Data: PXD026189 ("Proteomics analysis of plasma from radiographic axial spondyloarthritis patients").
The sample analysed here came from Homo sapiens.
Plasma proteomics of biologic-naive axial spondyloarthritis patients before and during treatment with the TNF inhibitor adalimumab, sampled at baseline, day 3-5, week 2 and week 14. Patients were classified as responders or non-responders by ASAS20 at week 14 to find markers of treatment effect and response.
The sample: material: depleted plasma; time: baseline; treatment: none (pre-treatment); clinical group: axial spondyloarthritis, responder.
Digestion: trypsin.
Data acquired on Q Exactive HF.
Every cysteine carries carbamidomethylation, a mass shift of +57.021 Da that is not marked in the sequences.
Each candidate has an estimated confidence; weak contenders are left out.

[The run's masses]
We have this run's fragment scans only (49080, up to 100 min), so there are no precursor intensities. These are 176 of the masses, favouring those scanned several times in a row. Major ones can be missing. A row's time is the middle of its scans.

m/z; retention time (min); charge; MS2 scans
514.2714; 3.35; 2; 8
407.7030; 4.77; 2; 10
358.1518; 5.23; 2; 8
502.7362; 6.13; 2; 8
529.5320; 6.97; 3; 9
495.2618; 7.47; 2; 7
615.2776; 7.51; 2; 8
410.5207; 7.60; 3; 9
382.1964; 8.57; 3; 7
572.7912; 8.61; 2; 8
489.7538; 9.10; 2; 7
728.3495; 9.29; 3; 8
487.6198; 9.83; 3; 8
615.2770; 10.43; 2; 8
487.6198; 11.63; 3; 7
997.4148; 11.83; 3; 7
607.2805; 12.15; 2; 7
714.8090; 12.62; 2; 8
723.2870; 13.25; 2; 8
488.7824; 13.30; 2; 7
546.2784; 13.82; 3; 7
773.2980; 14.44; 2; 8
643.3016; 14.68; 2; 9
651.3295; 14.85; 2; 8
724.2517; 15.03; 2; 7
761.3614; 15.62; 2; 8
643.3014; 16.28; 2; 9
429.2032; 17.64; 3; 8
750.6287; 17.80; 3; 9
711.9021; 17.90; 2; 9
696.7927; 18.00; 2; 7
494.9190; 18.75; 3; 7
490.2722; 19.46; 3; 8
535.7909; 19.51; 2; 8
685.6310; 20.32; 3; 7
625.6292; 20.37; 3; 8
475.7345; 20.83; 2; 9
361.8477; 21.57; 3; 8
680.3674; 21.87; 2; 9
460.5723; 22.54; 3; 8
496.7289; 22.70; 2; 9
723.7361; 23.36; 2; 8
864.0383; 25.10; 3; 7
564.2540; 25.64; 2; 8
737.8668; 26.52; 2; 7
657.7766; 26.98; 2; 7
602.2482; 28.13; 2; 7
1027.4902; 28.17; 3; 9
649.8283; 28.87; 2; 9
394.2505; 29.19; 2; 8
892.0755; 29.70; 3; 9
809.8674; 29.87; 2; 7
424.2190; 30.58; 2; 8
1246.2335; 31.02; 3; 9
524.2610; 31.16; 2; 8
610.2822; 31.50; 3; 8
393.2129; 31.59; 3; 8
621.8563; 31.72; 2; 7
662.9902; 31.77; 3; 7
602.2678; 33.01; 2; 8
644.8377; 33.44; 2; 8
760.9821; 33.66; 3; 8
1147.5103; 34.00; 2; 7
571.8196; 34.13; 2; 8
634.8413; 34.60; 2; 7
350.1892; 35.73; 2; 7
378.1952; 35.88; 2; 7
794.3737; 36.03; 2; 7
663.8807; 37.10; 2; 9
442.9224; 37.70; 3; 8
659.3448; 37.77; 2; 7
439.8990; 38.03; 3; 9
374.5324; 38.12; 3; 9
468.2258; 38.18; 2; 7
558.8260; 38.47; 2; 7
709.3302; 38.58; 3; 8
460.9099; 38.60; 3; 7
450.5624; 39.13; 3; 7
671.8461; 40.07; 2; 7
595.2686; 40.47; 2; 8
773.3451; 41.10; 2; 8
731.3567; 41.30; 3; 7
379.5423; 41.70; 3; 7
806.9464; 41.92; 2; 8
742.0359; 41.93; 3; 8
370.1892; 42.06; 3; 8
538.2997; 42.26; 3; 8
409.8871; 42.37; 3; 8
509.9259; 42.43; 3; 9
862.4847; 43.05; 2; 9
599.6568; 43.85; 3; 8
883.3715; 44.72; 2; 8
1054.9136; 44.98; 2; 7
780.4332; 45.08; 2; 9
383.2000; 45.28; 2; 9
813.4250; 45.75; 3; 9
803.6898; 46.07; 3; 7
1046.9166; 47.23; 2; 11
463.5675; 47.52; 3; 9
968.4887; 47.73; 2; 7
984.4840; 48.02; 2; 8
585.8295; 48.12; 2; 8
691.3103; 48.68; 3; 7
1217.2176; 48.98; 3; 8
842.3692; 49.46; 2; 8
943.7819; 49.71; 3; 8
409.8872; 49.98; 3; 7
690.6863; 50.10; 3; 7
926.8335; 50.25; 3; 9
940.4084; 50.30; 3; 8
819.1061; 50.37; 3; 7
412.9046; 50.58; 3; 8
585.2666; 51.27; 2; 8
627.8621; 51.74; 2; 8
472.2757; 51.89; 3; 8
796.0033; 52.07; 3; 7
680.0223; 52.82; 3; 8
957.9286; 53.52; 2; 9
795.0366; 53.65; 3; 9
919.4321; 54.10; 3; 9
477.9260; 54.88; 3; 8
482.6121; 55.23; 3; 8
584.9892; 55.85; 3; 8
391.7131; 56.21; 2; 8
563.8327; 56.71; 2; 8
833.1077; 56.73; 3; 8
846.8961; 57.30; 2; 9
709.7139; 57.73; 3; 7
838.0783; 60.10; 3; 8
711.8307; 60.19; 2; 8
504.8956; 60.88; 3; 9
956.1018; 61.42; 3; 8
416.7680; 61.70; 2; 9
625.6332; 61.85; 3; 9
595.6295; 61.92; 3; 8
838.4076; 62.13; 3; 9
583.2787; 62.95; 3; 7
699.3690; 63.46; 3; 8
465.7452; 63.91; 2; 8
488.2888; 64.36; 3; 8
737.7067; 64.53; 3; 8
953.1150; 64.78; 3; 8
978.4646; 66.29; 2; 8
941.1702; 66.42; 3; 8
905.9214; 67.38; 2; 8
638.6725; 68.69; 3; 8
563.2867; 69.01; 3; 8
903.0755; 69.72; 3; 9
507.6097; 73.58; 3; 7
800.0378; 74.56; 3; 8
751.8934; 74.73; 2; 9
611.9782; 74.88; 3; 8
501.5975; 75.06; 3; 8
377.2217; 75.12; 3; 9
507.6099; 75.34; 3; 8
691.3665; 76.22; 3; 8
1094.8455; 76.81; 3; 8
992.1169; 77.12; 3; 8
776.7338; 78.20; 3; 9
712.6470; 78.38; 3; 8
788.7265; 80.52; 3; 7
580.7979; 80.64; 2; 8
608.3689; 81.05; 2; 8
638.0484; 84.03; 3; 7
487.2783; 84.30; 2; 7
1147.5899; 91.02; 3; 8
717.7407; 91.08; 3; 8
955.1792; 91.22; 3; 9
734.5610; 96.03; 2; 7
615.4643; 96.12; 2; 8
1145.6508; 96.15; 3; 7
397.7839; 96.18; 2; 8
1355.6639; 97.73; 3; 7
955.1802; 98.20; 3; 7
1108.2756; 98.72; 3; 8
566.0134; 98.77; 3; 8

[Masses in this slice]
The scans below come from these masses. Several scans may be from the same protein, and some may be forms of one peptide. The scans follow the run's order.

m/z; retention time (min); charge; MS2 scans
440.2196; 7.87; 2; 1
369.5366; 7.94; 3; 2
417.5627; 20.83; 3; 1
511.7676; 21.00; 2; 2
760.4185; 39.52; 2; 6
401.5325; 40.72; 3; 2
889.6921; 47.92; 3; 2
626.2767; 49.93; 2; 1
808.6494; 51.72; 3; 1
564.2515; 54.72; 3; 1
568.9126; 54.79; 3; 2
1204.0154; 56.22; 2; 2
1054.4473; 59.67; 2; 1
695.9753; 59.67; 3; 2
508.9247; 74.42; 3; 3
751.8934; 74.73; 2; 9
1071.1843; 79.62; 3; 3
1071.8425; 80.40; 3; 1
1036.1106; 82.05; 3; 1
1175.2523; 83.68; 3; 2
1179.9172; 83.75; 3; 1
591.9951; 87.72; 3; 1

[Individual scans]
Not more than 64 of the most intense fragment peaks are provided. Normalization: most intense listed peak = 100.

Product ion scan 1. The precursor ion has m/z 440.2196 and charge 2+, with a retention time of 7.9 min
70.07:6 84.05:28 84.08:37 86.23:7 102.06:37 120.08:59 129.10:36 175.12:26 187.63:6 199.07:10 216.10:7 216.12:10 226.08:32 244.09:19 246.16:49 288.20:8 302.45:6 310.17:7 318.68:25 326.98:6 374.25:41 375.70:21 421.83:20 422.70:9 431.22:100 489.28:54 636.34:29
Possible identities:
#1 ENFDKAR, 99%
Ions assigned:
| m/z | ion |
|---|---|
| 84.05 | imm. E-H2O |
| 84.08 | imm. K-NH3 |
| 102.06 | a1 |
| 120.08 | imm. F |
| 175.12 | y1 |
| 216.10 | a2 |
| 226.08 | b2-H2O |
| 244.09 | b2 |
| 246.16 | y2 |
| 318.68 | y5++ |
| 374.25 | y3 |
| 375.70 | y6++ |
| 431.22 | precursor-H2O++ |
| 489.28 | y4 |
| 636.34 | y5 |

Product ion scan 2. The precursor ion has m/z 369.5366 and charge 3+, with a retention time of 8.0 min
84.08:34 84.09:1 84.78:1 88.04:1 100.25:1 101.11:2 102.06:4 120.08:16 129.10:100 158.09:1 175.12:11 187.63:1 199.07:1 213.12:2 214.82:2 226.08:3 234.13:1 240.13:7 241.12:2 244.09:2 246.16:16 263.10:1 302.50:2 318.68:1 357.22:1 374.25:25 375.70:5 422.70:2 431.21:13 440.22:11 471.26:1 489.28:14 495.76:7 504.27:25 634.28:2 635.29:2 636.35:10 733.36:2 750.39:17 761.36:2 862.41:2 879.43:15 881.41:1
Compared with scan 1, this peptide measures about 227.16 Da heavier. Recurring here: scan 1's y1, y2, y3, y4, y5, y5++ and y6++. Shifted by that mass: that scan's b2 to 471.26 (b4 here).
Possible identities:
#1 VKENFDKAR, 99%
Ions assigned:
| m/z | ion |
|---|---|
| 84.08 | imm. K-NH3 |
| 88.04 | imm. D |
| 101.11 | imm. K |
| 102.06 | imm. E |
| 120.08 | imm. F |
| 158.09 | y1-NH3 |
| 175.12 | y1 |
| 187.63 | y3++ |
| 226.08 | int EN-H2O |
| 244.09 | int EN |
| 246.16 | y2 |
| 263.10 | int FD |
| 318.68 | y5++ |
| 357.22 | y3-NH3 |
| 374.25 | y3 |
| 375.70 | y6++ |
| 431.21 | y7-H2O++ |
| 440.22 | y7++ |
| 471.26 | b4 |
| 489.28 | y4 |
| 495.76 | y8-NH3++ |
| 504.27 | y8++ |
| 636.35 | y5 |
| 750.39 | y6 |
| 862.41 | y7-NH3 |
| 879.43 | y7 |

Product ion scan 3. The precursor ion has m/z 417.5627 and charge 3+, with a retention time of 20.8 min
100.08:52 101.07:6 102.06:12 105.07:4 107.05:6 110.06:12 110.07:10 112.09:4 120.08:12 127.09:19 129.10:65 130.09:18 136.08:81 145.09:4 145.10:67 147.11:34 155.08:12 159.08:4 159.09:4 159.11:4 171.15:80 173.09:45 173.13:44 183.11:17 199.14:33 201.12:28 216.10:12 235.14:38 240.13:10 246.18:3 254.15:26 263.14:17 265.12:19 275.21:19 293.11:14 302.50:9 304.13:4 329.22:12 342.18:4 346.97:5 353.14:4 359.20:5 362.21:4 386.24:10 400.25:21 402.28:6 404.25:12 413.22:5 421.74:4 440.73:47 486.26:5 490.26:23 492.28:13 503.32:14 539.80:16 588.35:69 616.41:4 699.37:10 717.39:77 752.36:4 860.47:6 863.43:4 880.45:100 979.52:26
Possible identities:
#1 ATVVYQ(+0.98)GERVK, 99%
Ions assigned:
| m/z | ion |
|---|---|
| 102.06 | imm. E |
| 112.09 | imm. R-NH3 |
| 129.10 | y1-H2O |
| 130.09 | y1-NH3 |
| 136.08 | imm. Y |
| 145.10 | a2 |
| 147.11 | y1 |
| 155.08 | b2-H2O |
| 171.15 | int VV-CO |
| 173.09 | b2 |
| 173.13 | int TV-CO |
| 183.11 | int TV-H2O |
| 199.14 | int VV |
| 201.12 | int TV |
| 235.14 | int VY-CO |
| 246.18 | y2 |
| 254.15 | b3-H2O |
| 263.14 | int VY |
| 265.12 | int YQ(+0.98)-CO |
| 293.11 | int YQ(+0.98) |
| 359.20 | y6++ |
| 362.21 | int VVY |
| 402.28 | y3 |
| 440.73 | y7++ |
| 490.26 | y8++ |
| 539.80 | y9++ |
| 588.35 | y5 |
| 717.39 | y6 |
| 863.43 | y7-NH3 |
| 880.45 | y7 |
| 979.52 | y8 |

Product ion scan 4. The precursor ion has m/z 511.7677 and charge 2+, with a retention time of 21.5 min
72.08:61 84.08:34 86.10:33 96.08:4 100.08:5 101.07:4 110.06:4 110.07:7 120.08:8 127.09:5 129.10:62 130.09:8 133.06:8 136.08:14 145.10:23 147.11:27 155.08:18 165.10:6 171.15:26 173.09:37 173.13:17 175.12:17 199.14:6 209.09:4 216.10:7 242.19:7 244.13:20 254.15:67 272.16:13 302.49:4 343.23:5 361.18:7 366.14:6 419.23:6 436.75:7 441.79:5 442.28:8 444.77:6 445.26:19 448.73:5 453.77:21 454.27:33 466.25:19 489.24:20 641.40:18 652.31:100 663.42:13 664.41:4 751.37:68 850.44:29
Compared with scan 3, this peptide measures about 228.15 Da lighter. Recurring here: scan 3's b2. Moved by the same mass: that scan's y6 to 489.24 (y4 here), y7 to 652.31 (y5 here), y8 to 751.37 (y6 here).
Possible identities:
#1 ATVVYQGER, 99%
Ions assigned:
| m/z | ion |
|---|---|
| 72.08 | imm. V |
| 101.07 | imm. Q |
| 136.08 | imm. Y |
| 145.10 | a2 |
| 155.08 | b2-H2O |
| 171.15 | int VV-CO |
| 173.09 | b2 |
| 175.12 | y1 |
| 199.14 | int VV |
| 254.15 | b3-H2O |
| 272.16 | b3 |
| 361.18 | y3 |
| 489.24 | y4 |
| 652.31 | y5 |
| 751.37 | y6 |
| 850.44 | y7 |

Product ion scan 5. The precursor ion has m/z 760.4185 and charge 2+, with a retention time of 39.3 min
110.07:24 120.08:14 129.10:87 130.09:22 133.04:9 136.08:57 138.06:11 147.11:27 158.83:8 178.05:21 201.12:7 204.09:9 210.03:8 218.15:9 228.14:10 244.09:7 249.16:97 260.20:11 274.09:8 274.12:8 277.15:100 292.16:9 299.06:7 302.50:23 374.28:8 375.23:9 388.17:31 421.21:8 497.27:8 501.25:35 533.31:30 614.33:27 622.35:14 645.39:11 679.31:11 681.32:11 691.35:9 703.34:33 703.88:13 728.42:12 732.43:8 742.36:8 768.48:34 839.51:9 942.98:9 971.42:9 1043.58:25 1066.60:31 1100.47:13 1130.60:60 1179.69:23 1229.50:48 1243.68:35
Possible identities:
#1 IYISGM(+15.99)APRPSLAK, 99%
Ions assigned:
| m/z | ion |
|---|---|
| 129.10 | y1-H2O |
| 130.09 | y1-NH3 |
| 136.08 | imm. Y |
| 147.11 | y1 |
| 201.12 | y2-NH3 |
| 218.15 | y2 |
| 249.16 | a2 |
| 277.15 | b2 |
| 421.21 | int YISG |
| 622.35 | y12++ |
| 681.32 | b6 |
| 703.88 | y13++ |
| 728.42 | precursor-CH4SO++ |
| 768.48 | y7 |
| 839.51 | y8 |
| 1043.58 | y10 |
| 1066.60 | y11-CH4SO |
| 1130.60 | y11 |
| 1179.69 | y12-CH4SO |
| 1243.68 | y12 |

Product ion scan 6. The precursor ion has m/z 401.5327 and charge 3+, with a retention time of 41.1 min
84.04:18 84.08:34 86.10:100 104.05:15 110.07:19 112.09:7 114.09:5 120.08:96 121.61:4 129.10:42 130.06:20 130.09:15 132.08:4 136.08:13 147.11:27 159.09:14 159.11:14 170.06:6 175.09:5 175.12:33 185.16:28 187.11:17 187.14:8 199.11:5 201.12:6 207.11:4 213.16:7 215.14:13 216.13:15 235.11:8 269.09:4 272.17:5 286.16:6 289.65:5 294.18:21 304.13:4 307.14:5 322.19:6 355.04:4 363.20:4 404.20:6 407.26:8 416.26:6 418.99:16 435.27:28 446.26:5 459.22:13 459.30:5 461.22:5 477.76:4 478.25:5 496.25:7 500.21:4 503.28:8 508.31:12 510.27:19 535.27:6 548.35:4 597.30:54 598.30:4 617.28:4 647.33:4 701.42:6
Possible identities: no peptide assigned

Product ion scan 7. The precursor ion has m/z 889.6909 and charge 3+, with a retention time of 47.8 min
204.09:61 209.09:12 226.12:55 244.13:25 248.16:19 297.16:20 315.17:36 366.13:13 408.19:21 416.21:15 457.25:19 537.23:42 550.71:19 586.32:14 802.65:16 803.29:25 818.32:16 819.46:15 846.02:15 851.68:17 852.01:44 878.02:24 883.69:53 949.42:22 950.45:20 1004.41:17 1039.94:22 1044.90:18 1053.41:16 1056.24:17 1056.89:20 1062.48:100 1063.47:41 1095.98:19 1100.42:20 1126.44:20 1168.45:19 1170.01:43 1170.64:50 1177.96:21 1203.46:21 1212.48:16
Possible identities:
#1 DKATFGCHDGYSLDGPEEIECTK plus a calcium ion in place of two protons (+37.947 Da), site not determined, 40%
Ions assigned:
| m/z | ion |
|---|---|
| 226.12 | b2-H2O |
| 244.13 | b2 |
| 248.16 | y2 |
| 297.16 | b3-H2O |
| 315.17 | b3 |
| 408.19 | y3 |
| 416.21 | b4 |
| 537.23 | y4 |
| 550.71 | y9++ |
| 818.32 | y14++ |
| 883.69 | precursor-H2O+++ |
| 1100.42 | y9 |
| 1126.44 | y19++ |
| 1168.45 | y20-NH3++ |
| 1203.46 | y21-H2O++ |
| 1212.48 | y21++ |

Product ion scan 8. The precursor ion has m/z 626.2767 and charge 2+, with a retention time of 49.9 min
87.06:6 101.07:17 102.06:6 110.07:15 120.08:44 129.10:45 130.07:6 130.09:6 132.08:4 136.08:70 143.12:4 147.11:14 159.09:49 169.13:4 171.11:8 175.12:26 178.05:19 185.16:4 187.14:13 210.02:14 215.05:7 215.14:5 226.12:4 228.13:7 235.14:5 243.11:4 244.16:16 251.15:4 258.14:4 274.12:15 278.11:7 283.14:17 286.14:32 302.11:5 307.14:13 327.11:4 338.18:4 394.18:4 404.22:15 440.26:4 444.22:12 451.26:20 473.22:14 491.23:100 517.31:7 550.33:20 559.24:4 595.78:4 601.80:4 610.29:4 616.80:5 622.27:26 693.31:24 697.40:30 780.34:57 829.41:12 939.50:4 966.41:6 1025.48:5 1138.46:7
Possible identities:
#1 LGN(+0.98)WSAMPSCK, 99%
Ions assigned:
| m/z | ion |
|---|---|
| 129.10 | y1-H2O |
| 130.09 | y1-NH3 |
| 143.12 | a2 |
| 147.11 | y1 |
| 159.09 | imm. W |
| 171.11 | b2 |
| 258.14 | a3 |
| 274.12 | int WS |
| 286.14 | b3 |
| 302.11 | int N(+0.98)W |
| 307.14 | y2 |
| 394.18 | y3 |
| 473.22 | y4-H2O |
| 491.23 | y4 |
| 622.27 | y5 |
| 693.31 | y6 |
| 780.34 | y7 |
| 966.41 | y8 |
| 1138.46 | y10 |

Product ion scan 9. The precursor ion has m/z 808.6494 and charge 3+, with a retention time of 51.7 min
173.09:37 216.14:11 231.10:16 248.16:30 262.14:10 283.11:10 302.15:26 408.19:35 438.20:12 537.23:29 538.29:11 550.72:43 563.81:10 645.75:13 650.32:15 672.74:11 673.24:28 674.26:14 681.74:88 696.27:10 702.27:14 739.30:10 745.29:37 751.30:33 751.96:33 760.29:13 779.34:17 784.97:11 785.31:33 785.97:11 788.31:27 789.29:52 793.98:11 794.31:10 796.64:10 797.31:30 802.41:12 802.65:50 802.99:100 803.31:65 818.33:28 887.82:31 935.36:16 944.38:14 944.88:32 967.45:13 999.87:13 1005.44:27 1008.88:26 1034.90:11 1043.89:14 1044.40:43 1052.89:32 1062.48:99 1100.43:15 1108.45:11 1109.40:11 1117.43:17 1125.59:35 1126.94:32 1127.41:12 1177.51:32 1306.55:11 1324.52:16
Possible identities:
#1 ATFGCHDGYSLDGPEEIECTK and a calcium ion in place of two protons (+37.947 Da), position not fixed by the fragments, 90%
Ions assigned:
| m/z | ion |
|---|---|
| 173.09 | b2 |
| 248.16 | y2 |
| 302.15 | b3-H2O |
| 408.19 | y3 |
| 537.23 | y4 |
| 650.32 | y5 |
| 672.74 | b12-H2O++ |
| 674.26 | b6 |
| 681.74 | b12++ |
| 702.27 | y18+++ |
| 751.30 | y19+++ |
| 784.97 | y20+++ |
| 789.29 | b7 |
| 802.65 | precursor-H2O+++ |
| 802.99 | precursor-NH3+++ |
| 818.33 | y14++ |
| 887.82 | b16++ |
| 935.36 | b17-H2O++ |
| 944.38 | y16++ |
| 999.87 | b18-H2O++ |
| 1005.44 | y8 |
| 1008.88 | b18++ |
| 1043.89 | y18-H2O++ |
| 1044.40 | y18-NH3++ |
| 1052.89 | y18++ |
| 1062.48 | y9 |
| 1117.43 | y19-H2O++ |

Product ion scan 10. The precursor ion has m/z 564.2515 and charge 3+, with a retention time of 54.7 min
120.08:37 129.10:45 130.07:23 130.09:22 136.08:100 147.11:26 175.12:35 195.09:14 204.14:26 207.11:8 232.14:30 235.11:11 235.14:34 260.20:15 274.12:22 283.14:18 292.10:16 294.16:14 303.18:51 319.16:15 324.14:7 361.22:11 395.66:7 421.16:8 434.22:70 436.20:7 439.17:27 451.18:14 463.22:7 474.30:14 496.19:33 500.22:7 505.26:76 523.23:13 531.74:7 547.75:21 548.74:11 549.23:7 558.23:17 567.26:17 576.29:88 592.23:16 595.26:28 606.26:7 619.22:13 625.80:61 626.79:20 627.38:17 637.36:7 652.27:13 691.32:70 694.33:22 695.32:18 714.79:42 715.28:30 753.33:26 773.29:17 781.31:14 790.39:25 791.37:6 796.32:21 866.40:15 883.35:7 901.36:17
Possible identities: unidentified

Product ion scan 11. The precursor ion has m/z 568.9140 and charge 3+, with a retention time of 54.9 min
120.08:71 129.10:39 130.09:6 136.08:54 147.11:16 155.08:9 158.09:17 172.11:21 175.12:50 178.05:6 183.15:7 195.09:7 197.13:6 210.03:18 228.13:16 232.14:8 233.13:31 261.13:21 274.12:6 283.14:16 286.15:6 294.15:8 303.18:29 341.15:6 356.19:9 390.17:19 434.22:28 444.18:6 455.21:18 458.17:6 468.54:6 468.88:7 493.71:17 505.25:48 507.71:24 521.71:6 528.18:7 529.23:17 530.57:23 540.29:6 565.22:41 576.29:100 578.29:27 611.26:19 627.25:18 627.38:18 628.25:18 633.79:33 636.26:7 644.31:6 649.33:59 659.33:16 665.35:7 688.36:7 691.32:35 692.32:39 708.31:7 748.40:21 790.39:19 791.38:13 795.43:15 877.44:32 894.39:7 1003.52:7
Possible identities: unknown

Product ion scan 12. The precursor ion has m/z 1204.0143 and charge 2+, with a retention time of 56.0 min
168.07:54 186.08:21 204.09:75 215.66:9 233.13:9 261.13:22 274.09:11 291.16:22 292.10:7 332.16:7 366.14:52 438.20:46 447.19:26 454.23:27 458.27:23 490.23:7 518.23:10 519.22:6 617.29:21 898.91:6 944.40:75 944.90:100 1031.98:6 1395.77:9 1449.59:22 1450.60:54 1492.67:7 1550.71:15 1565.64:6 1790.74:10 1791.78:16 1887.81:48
Possible identities: none found

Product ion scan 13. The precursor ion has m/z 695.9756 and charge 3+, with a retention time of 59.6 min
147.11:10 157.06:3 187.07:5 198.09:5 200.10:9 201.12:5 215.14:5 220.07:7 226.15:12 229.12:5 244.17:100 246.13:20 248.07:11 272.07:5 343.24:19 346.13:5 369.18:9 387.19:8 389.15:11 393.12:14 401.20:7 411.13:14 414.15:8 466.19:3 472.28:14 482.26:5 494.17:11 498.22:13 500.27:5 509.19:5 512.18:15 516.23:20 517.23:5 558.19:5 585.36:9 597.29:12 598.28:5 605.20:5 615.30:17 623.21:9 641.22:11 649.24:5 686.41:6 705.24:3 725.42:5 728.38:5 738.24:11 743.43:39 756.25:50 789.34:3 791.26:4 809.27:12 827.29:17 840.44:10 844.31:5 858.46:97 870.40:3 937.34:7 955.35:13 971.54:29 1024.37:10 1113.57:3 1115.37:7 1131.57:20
Possible identities:
#1 CSYTEDAQCIDGTIEVPK, 99%
Ions assigned:
| m/z | ion |
|---|---|
| 147.11 | y1 |
| 187.07 | int DA |
| 200.10 | int AQ |
| 201.12 | int ID-CO |
| 215.14 | int TI |
| 220.07 | a2 |
| 226.15 | y2-H2O |
| 229.12 | int ID |
| 244.17 | y2 |
| 248.07 | b2 |
| 343.24 | y3 |
| 346.13 | int TED |
| 387.19 | int IDGT |
| 389.15 | int CID |
| 393.12 | b3-H2O |
| 401.20 | int GTIE |
| 411.13 | b3 |
| 472.28 | y4 |
| 494.17 | b4-H2O |
| 509.19 | int YTED |
| 512.18 | b4 |
| 585.36 | y5 |
| 623.21 | b5-H2O |
| 641.22 | b5 |
| 686.41 | y6 |
| 725.42 | y7-H2O |
| 738.24 | b6-H2O |
| 743.43 | y7 |
| 756.25 | b6 |
| 809.27 | b7-H2O |
| 827.29 | b7 |
| 840.44 | y8-H2O |
| 858.46 | y8 |
| 937.34 | b8-H2O |
| 955.35 | b8 |
| 971.54 | y9 |
| 1115.37 | b9 |
| 1131.57 | y10 |

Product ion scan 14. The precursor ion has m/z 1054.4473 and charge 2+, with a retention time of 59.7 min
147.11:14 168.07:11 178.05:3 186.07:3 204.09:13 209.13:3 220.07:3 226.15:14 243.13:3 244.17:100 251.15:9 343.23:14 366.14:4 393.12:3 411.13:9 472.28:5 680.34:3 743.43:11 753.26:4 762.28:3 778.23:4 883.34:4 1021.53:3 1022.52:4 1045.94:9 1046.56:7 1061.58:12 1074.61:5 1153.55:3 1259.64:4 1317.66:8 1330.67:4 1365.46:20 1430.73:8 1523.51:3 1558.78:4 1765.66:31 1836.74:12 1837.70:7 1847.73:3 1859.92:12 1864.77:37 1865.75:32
Relative to scan 13, this peptide measures about 21.98 Da heavier. Shared peaks include that scan's b3, y1, y2, y3, y4 and y7. Moved by the same mass: that scan's b6 to 778.23.
Possible identities:
#1 CSYTEDAQCIDGTIEVPK, carrying a sodium ion in place of a proton (+21.982 Da) at an undetermined site, 90%
Ions assigned:
| m/z | ion |
|---|---|
| 147.11 | y1 |
| 220.07 | a2 |
| 226.15 | y2-H2O |
| 243.13 | int IE |
| 244.17 | y2 |
| 343.23 | y3 |
| 393.12 | b3-H2O |
| 411.13 | b3 |
| 472.28 | y4 |
| 743.43 | y7 |
| 778.23 | b6 |
| 1045.94 | precursor-NH3++ |
| 1259.64 | y11 |
| 1330.67 | y12 |
| 1365.46 | b11 |
| 1523.51 | b13 |
| 1765.66 | b15 |
| 1847.73 | b16-NH3 |

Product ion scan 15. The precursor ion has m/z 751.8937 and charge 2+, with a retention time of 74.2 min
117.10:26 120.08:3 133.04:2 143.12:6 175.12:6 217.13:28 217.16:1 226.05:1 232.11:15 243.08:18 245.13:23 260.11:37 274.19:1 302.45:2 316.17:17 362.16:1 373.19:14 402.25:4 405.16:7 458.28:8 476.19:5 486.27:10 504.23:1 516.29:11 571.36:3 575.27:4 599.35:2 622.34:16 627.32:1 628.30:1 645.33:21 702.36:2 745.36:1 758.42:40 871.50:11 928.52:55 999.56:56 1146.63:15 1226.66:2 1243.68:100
Possible identities:
#1 VCPFAGILENGAVR, 99%
Ions assigned:
| m/z | ion |
|---|---|
| 120.08 | imm. F |
| 133.04 | imm. C(cam) |
| 175.12 | y1 |
| 217.13 | int PF-CO |
| 232.11 | a2 |
| 245.13 | int PF |
| 260.11 | b2 |
| 274.19 | y2 |
| 316.17 | int PFA |
| 373.19 | int PFAG |
| 402.25 | y4 |
| 405.16 | int CPF |
| 486.27 | int PFAGI |
| 504.23 | b4 |
| 516.29 | y5 |
| 575.27 | b5 |
| 622.34 | y12++ |
| 627.32 | y6-H2O |
| 628.30 | y6-NH3 |
| 645.33 | y6 |
| 702.36 | y13++ |
| 745.36 | b7 |
| 758.42 | y7 |
| 871.50 | y8 |
| 928.52 | y9 |
| 999.56 | y10 |
| 1146.63 | y11 |
| 1226.66 | y12-NH3 |
| 1243.68 | y12 |

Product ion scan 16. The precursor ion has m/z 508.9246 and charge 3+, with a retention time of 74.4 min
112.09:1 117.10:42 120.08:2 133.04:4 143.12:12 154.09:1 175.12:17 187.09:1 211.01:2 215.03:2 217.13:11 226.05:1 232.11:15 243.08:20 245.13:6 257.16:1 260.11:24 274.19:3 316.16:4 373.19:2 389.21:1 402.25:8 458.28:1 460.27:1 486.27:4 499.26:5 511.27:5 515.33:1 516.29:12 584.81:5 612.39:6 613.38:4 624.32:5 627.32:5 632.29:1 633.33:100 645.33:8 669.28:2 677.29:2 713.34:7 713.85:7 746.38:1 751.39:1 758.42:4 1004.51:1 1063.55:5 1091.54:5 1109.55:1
Possible identities: no peptide assigned

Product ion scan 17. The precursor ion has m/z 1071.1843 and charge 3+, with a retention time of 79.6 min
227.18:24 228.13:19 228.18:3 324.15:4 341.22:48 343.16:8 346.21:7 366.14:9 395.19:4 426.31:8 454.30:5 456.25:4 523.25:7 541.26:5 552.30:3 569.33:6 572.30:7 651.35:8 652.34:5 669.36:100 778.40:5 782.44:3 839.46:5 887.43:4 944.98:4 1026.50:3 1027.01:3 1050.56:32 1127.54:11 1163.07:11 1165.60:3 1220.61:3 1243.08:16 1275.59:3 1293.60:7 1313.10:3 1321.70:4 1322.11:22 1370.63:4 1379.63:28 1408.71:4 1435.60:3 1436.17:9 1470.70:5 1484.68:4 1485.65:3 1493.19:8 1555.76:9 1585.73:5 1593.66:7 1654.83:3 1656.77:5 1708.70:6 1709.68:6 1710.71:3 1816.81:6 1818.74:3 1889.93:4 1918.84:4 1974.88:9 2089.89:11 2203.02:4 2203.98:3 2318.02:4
Possible identities:
#1 LLNLDGTCADSYSFVFSRDPNGLPPEAQK, 99%
Ions assigned:
| m/z | ion |
|---|---|
| 227.18 | b2 |
| 228.13 | int LN |
| 324.15 | int PPE |
| 341.22 | b3 |
| 343.16 | int NLD |
| 346.21 | y3 |
| 395.19 | int PPEA |
| 426.31 | a4 |
| 454.30 | b4 |
| 456.25 | int LNLD |
| 523.25 | int PPEAQ |
| 552.30 | b5-NH3 |
| 569.33 | b5 |
| 572.30 | y5 |
| 651.35 | y6-H2O |
| 652.34 | y6-NH3 |
| 669.36 | y6 |
| 778.40 | y14++ |
| 782.44 | y7 |
| 839.46 | y8 |
| 887.43 | b8 |
| 944.98 | y17++ |
| 1050.56 | y10 |
| 1127.54 | y20++ |
| 1163.07 | y21++ |
| 1165.60 | y11 |
| 1243.08 | y22++ |
| 1293.60 | y23++ |
| 1313.10 | y24-H2O++ |
| 1321.70 | y12 |
| 1322.11 | y24++ |
| 1370.63 | y25-H2O++ |
| 1379.63 | y25++ |
| 1408.71 | y13 |
| 1436.17 | y26++ |
| 1484.68 | y27-NH3++ |
| 1493.19 | y27++ |
| 1656.77 | b15 |

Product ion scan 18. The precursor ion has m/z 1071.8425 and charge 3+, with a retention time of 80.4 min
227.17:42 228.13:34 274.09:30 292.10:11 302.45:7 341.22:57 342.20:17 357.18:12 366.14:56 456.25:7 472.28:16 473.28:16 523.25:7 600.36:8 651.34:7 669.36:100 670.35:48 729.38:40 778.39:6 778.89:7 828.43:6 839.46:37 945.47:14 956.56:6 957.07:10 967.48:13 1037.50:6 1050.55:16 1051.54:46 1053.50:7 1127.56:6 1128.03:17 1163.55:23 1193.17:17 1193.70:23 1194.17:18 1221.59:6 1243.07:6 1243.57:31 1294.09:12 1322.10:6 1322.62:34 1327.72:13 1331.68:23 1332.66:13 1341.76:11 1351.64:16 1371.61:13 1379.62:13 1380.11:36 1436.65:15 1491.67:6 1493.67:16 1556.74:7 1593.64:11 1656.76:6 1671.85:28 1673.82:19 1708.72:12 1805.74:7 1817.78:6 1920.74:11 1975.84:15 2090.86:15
Possible identities:
#1 LLNLDGTCADSYSFVFSRDPN(+0.98)GLPPEAQK with an M+1 precursor, 85%
Ions assigned:
| m/z | ion |
|---|---|
| 227.17 | b2 |
| 228.13 | int LN |
| 341.22 | b3 |
| 456.25 | int LNLD |
| 523.25 | int PPEAQ |
| 651.34 | y6-H2O |
| 669.36 | y6 |
| 778.89 | y14++ |
| 839.46 | y8 |
| 945.47 | y17++ |
| 1051.54 | y10 |
| 1128.03 | y20++ |
| 1163.55 | y21++ |
| 1243.57 | y22++ |
| 1294.09 | y23++ |
| 1322.62 | y24++ |
| 1371.61 | y25-NH3++ |
| 1380.11 | y25++ |
| 1436.65 | y26++ |
| 1493.67 | y27++ |
| 1656.76 | b15 |

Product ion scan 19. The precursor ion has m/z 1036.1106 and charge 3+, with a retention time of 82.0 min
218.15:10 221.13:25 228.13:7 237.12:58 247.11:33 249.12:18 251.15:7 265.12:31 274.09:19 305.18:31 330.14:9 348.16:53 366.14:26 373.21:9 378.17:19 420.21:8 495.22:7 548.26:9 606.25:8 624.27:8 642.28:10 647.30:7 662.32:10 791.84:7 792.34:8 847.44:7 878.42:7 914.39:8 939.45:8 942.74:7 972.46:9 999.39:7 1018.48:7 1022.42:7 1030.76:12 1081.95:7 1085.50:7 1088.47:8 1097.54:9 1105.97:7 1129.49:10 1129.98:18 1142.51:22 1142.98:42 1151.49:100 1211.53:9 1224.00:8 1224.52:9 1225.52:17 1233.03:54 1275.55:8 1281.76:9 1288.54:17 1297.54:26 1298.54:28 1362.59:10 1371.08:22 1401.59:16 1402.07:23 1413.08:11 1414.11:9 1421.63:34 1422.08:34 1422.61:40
Possible identities: not identified

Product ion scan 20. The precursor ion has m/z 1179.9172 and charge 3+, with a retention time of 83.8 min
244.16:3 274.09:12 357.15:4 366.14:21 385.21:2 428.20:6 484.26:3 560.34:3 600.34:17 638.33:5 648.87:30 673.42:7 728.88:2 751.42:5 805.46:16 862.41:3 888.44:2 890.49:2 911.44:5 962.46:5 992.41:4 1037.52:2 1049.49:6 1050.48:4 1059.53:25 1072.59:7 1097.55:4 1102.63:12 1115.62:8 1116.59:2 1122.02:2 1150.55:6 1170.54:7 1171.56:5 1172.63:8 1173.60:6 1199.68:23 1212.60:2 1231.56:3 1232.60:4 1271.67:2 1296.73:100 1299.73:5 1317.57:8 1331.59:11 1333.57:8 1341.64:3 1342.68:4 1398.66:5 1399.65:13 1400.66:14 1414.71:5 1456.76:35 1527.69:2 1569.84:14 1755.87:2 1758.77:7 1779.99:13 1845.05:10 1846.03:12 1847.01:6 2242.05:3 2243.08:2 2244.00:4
Possible identities:
#1 CTE(+14.02)EGKWSPELPVCAPIICPPPSIPTFATLR, 15%
#2 CTEE(+14.02)GKWSPELPVCAPIICPPPSIPTFATLR, 15%
The site of the modification is ambiguous.
Ions assigned, taking the likeliest candidate:
| m/z | ion |
|---|---|
| 428.20 | int PVCA |
| 484.26 | int PIIC |
| 600.34 | y11++ |
| 638.33 | int PVCAPI |
| 648.87 | y12++ |
| 728.88 | y13++ |
| 805.46 | y7 |
| 890.49 | y16++ |
| 992.41 | b8 |
| 1102.63 | y10 |
| 1199.68 | y11 |
| 1296.73 | y12 |
| 1331.59 | b11 |
| 1456.76 | y13 |
| 1527.69 | b13 |
| 1569.84 | y14 |
| 1758.77 | b15 |
| 1779.99 | y16 |
| 2242.05 | b19 |

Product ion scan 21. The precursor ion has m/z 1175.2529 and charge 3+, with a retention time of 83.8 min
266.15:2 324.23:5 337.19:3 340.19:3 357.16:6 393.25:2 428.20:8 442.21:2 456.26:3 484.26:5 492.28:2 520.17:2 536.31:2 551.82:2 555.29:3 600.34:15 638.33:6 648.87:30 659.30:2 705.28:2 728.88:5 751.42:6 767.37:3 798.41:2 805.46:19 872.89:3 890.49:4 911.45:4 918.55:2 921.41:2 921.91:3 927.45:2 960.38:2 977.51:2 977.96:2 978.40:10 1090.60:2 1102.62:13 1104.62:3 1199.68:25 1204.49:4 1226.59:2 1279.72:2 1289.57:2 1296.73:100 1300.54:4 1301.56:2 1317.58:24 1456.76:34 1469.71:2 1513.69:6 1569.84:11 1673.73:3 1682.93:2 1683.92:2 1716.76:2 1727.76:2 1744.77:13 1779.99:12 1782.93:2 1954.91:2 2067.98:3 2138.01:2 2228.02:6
Possible identities:
#1 CTEEGKWSPELPVCAPIICPPPSIPTFATLR, 99%
Ions assigned:
| m/z | ion |
|---|---|
| 324.23 | int PII |
| 340.19 | int PEL |
| 357.16 | int PVC |
| 428.20 | int PVCA |
| 442.21 | int CAPI |
| 484.26 | int PIIC |
| 492.28 | int PPPSI |
| 520.17 | b4 |
| 536.31 | int PELPV |
| 551.82 | y10++ |
| 600.34 | y11++ |
| 638.33 | int PVCAPI |
| 648.87 | y12++ |
| 659.30 | b11++ |
| 705.28 | b6 |
| 728.88 | y13++ |
| 805.46 | y7 |
| 872.89 | b15++ |
| 890.49 | y16++ |
| 918.55 | y8 |
| 921.41 | b16++ |
| 921.91 | b16++ iso1 |
| 960.38 | b8-H2O |
| 977.96 | b17++ |
| 978.40 | b8 |
| 1102.62 | y10 |
| 1199.68 | y11 |
| 1204.49 | b10 |
| 1279.72 | y12-NH3 |
| 1296.73 | y12 |
| 1300.54 | b11-NH3 |
| 1317.58 | b11 |
| 1456.76 | y13 |
| 1513.69 | b13 |
| 1569.84 | y14 |
| 1673.73 | b14 |
| 1682.93 | y15 |
| 1716.76 | a15 |
| 1744.77 | b15 |
| 1779.99 | y16 |
| 1954.91 | b17 |
| 2067.98 | b18 |
| 2228.02 | b19 |

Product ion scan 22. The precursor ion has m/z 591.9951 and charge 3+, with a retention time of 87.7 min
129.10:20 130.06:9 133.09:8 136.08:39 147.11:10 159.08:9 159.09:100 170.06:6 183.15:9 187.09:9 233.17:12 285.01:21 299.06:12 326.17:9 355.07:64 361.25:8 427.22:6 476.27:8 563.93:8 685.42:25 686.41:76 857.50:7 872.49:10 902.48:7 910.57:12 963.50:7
Possible identities:
#1 FICPLTGLWPIN(+0.98)TLK, 80%
Ions assigned:
| m/z | ion |
|---|---|
| 129.10 | y1-H2O |
| 147.11 | y1 |
| 159.08 | int TG |
| 159.09 | imm. W |
| 233.17 | a2 |
| 326.17 | int PIN(+0.98) |
| 361.25 | y3 |
| 427.22 | int PIN(+0.98)T |
| 476.27 | y4 |
| 686.41 | y6 |
| 872.49 | y7 |
| 902.48 | b8 |

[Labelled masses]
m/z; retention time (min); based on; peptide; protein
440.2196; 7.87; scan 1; ENFDKAR; RBP4
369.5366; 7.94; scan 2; VKENFDKAR; RBP4
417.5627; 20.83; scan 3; ATVVYQ(+0.98)GERVK; APOH
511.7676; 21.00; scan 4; ATVVYQGER; APOH
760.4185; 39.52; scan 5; IYISGM(+15.99)APRPSLAK; VTN
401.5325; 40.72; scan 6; unassigned; -
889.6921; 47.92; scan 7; DKATFGCHDGYSLDGPEEIECTK, carrying a calcium ion in place of two protons (+37.947 Da) at an undetermined site (only a guess); APOH, if the peptide is right
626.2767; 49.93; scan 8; LGN(+0.98)WSAMPSCK; APOH
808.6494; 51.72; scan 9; ATFGCHDGYSLDGPEEIECTK and a calcium ion in place of two protons (+37.947 Da), position not fixed by the fragments; APOH
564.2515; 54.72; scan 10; unassigned; -
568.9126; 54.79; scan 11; unassigned; -
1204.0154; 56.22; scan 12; unassigned; -
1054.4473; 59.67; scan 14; CSYTEDAQCIDGTIEVPK plus a sodium ion in place of a proton (+21.982 Da), site not determined; APOH
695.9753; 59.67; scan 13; CSYTEDAQCIDGTIEVPK; APOH
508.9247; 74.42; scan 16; unassigned; -
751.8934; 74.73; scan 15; VCPFAGILENGAVR; APOH
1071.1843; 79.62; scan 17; LLNLDGTCADSYSFVFSRDPNGLPPEAQK; RBP4
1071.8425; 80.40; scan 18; LLNLDGTCADSYSFVFSRDPN(+0.98)GLPPEAQK with an M+1 precursor; RBP4
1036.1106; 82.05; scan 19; unassigned; -
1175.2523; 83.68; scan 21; CTEEGKWSPELPVCAPIICPPPSIPTFATLR; APOH
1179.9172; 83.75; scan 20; CTE(+14.02)EGKWSPELPVCAPIICPPPSIPTFATLR (only a guess); APOH, if the peptide is right
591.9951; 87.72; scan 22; FICPLTGLWPIN(+0.98)TLK (uncertain); APOH, if the peptide is right

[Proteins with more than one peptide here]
- Scans 1, 2, 17 and 18: 3 peptides of Retinol-binding protein 4 (RBP4, P02753). These scans cover residues 29-37 and 140-168 of its 201 residues.
- Scans 3, 4, 8, 9, 13, 14, 15 and 21: 7 peptides of Beta-2-glycoprotein 1 (APOH, P02749). These scans cover residues 83-96, 124-154, 230-261, 271-281 and 307-324 of its 345 residues. Scans 7, 20 and 22 may belong here too.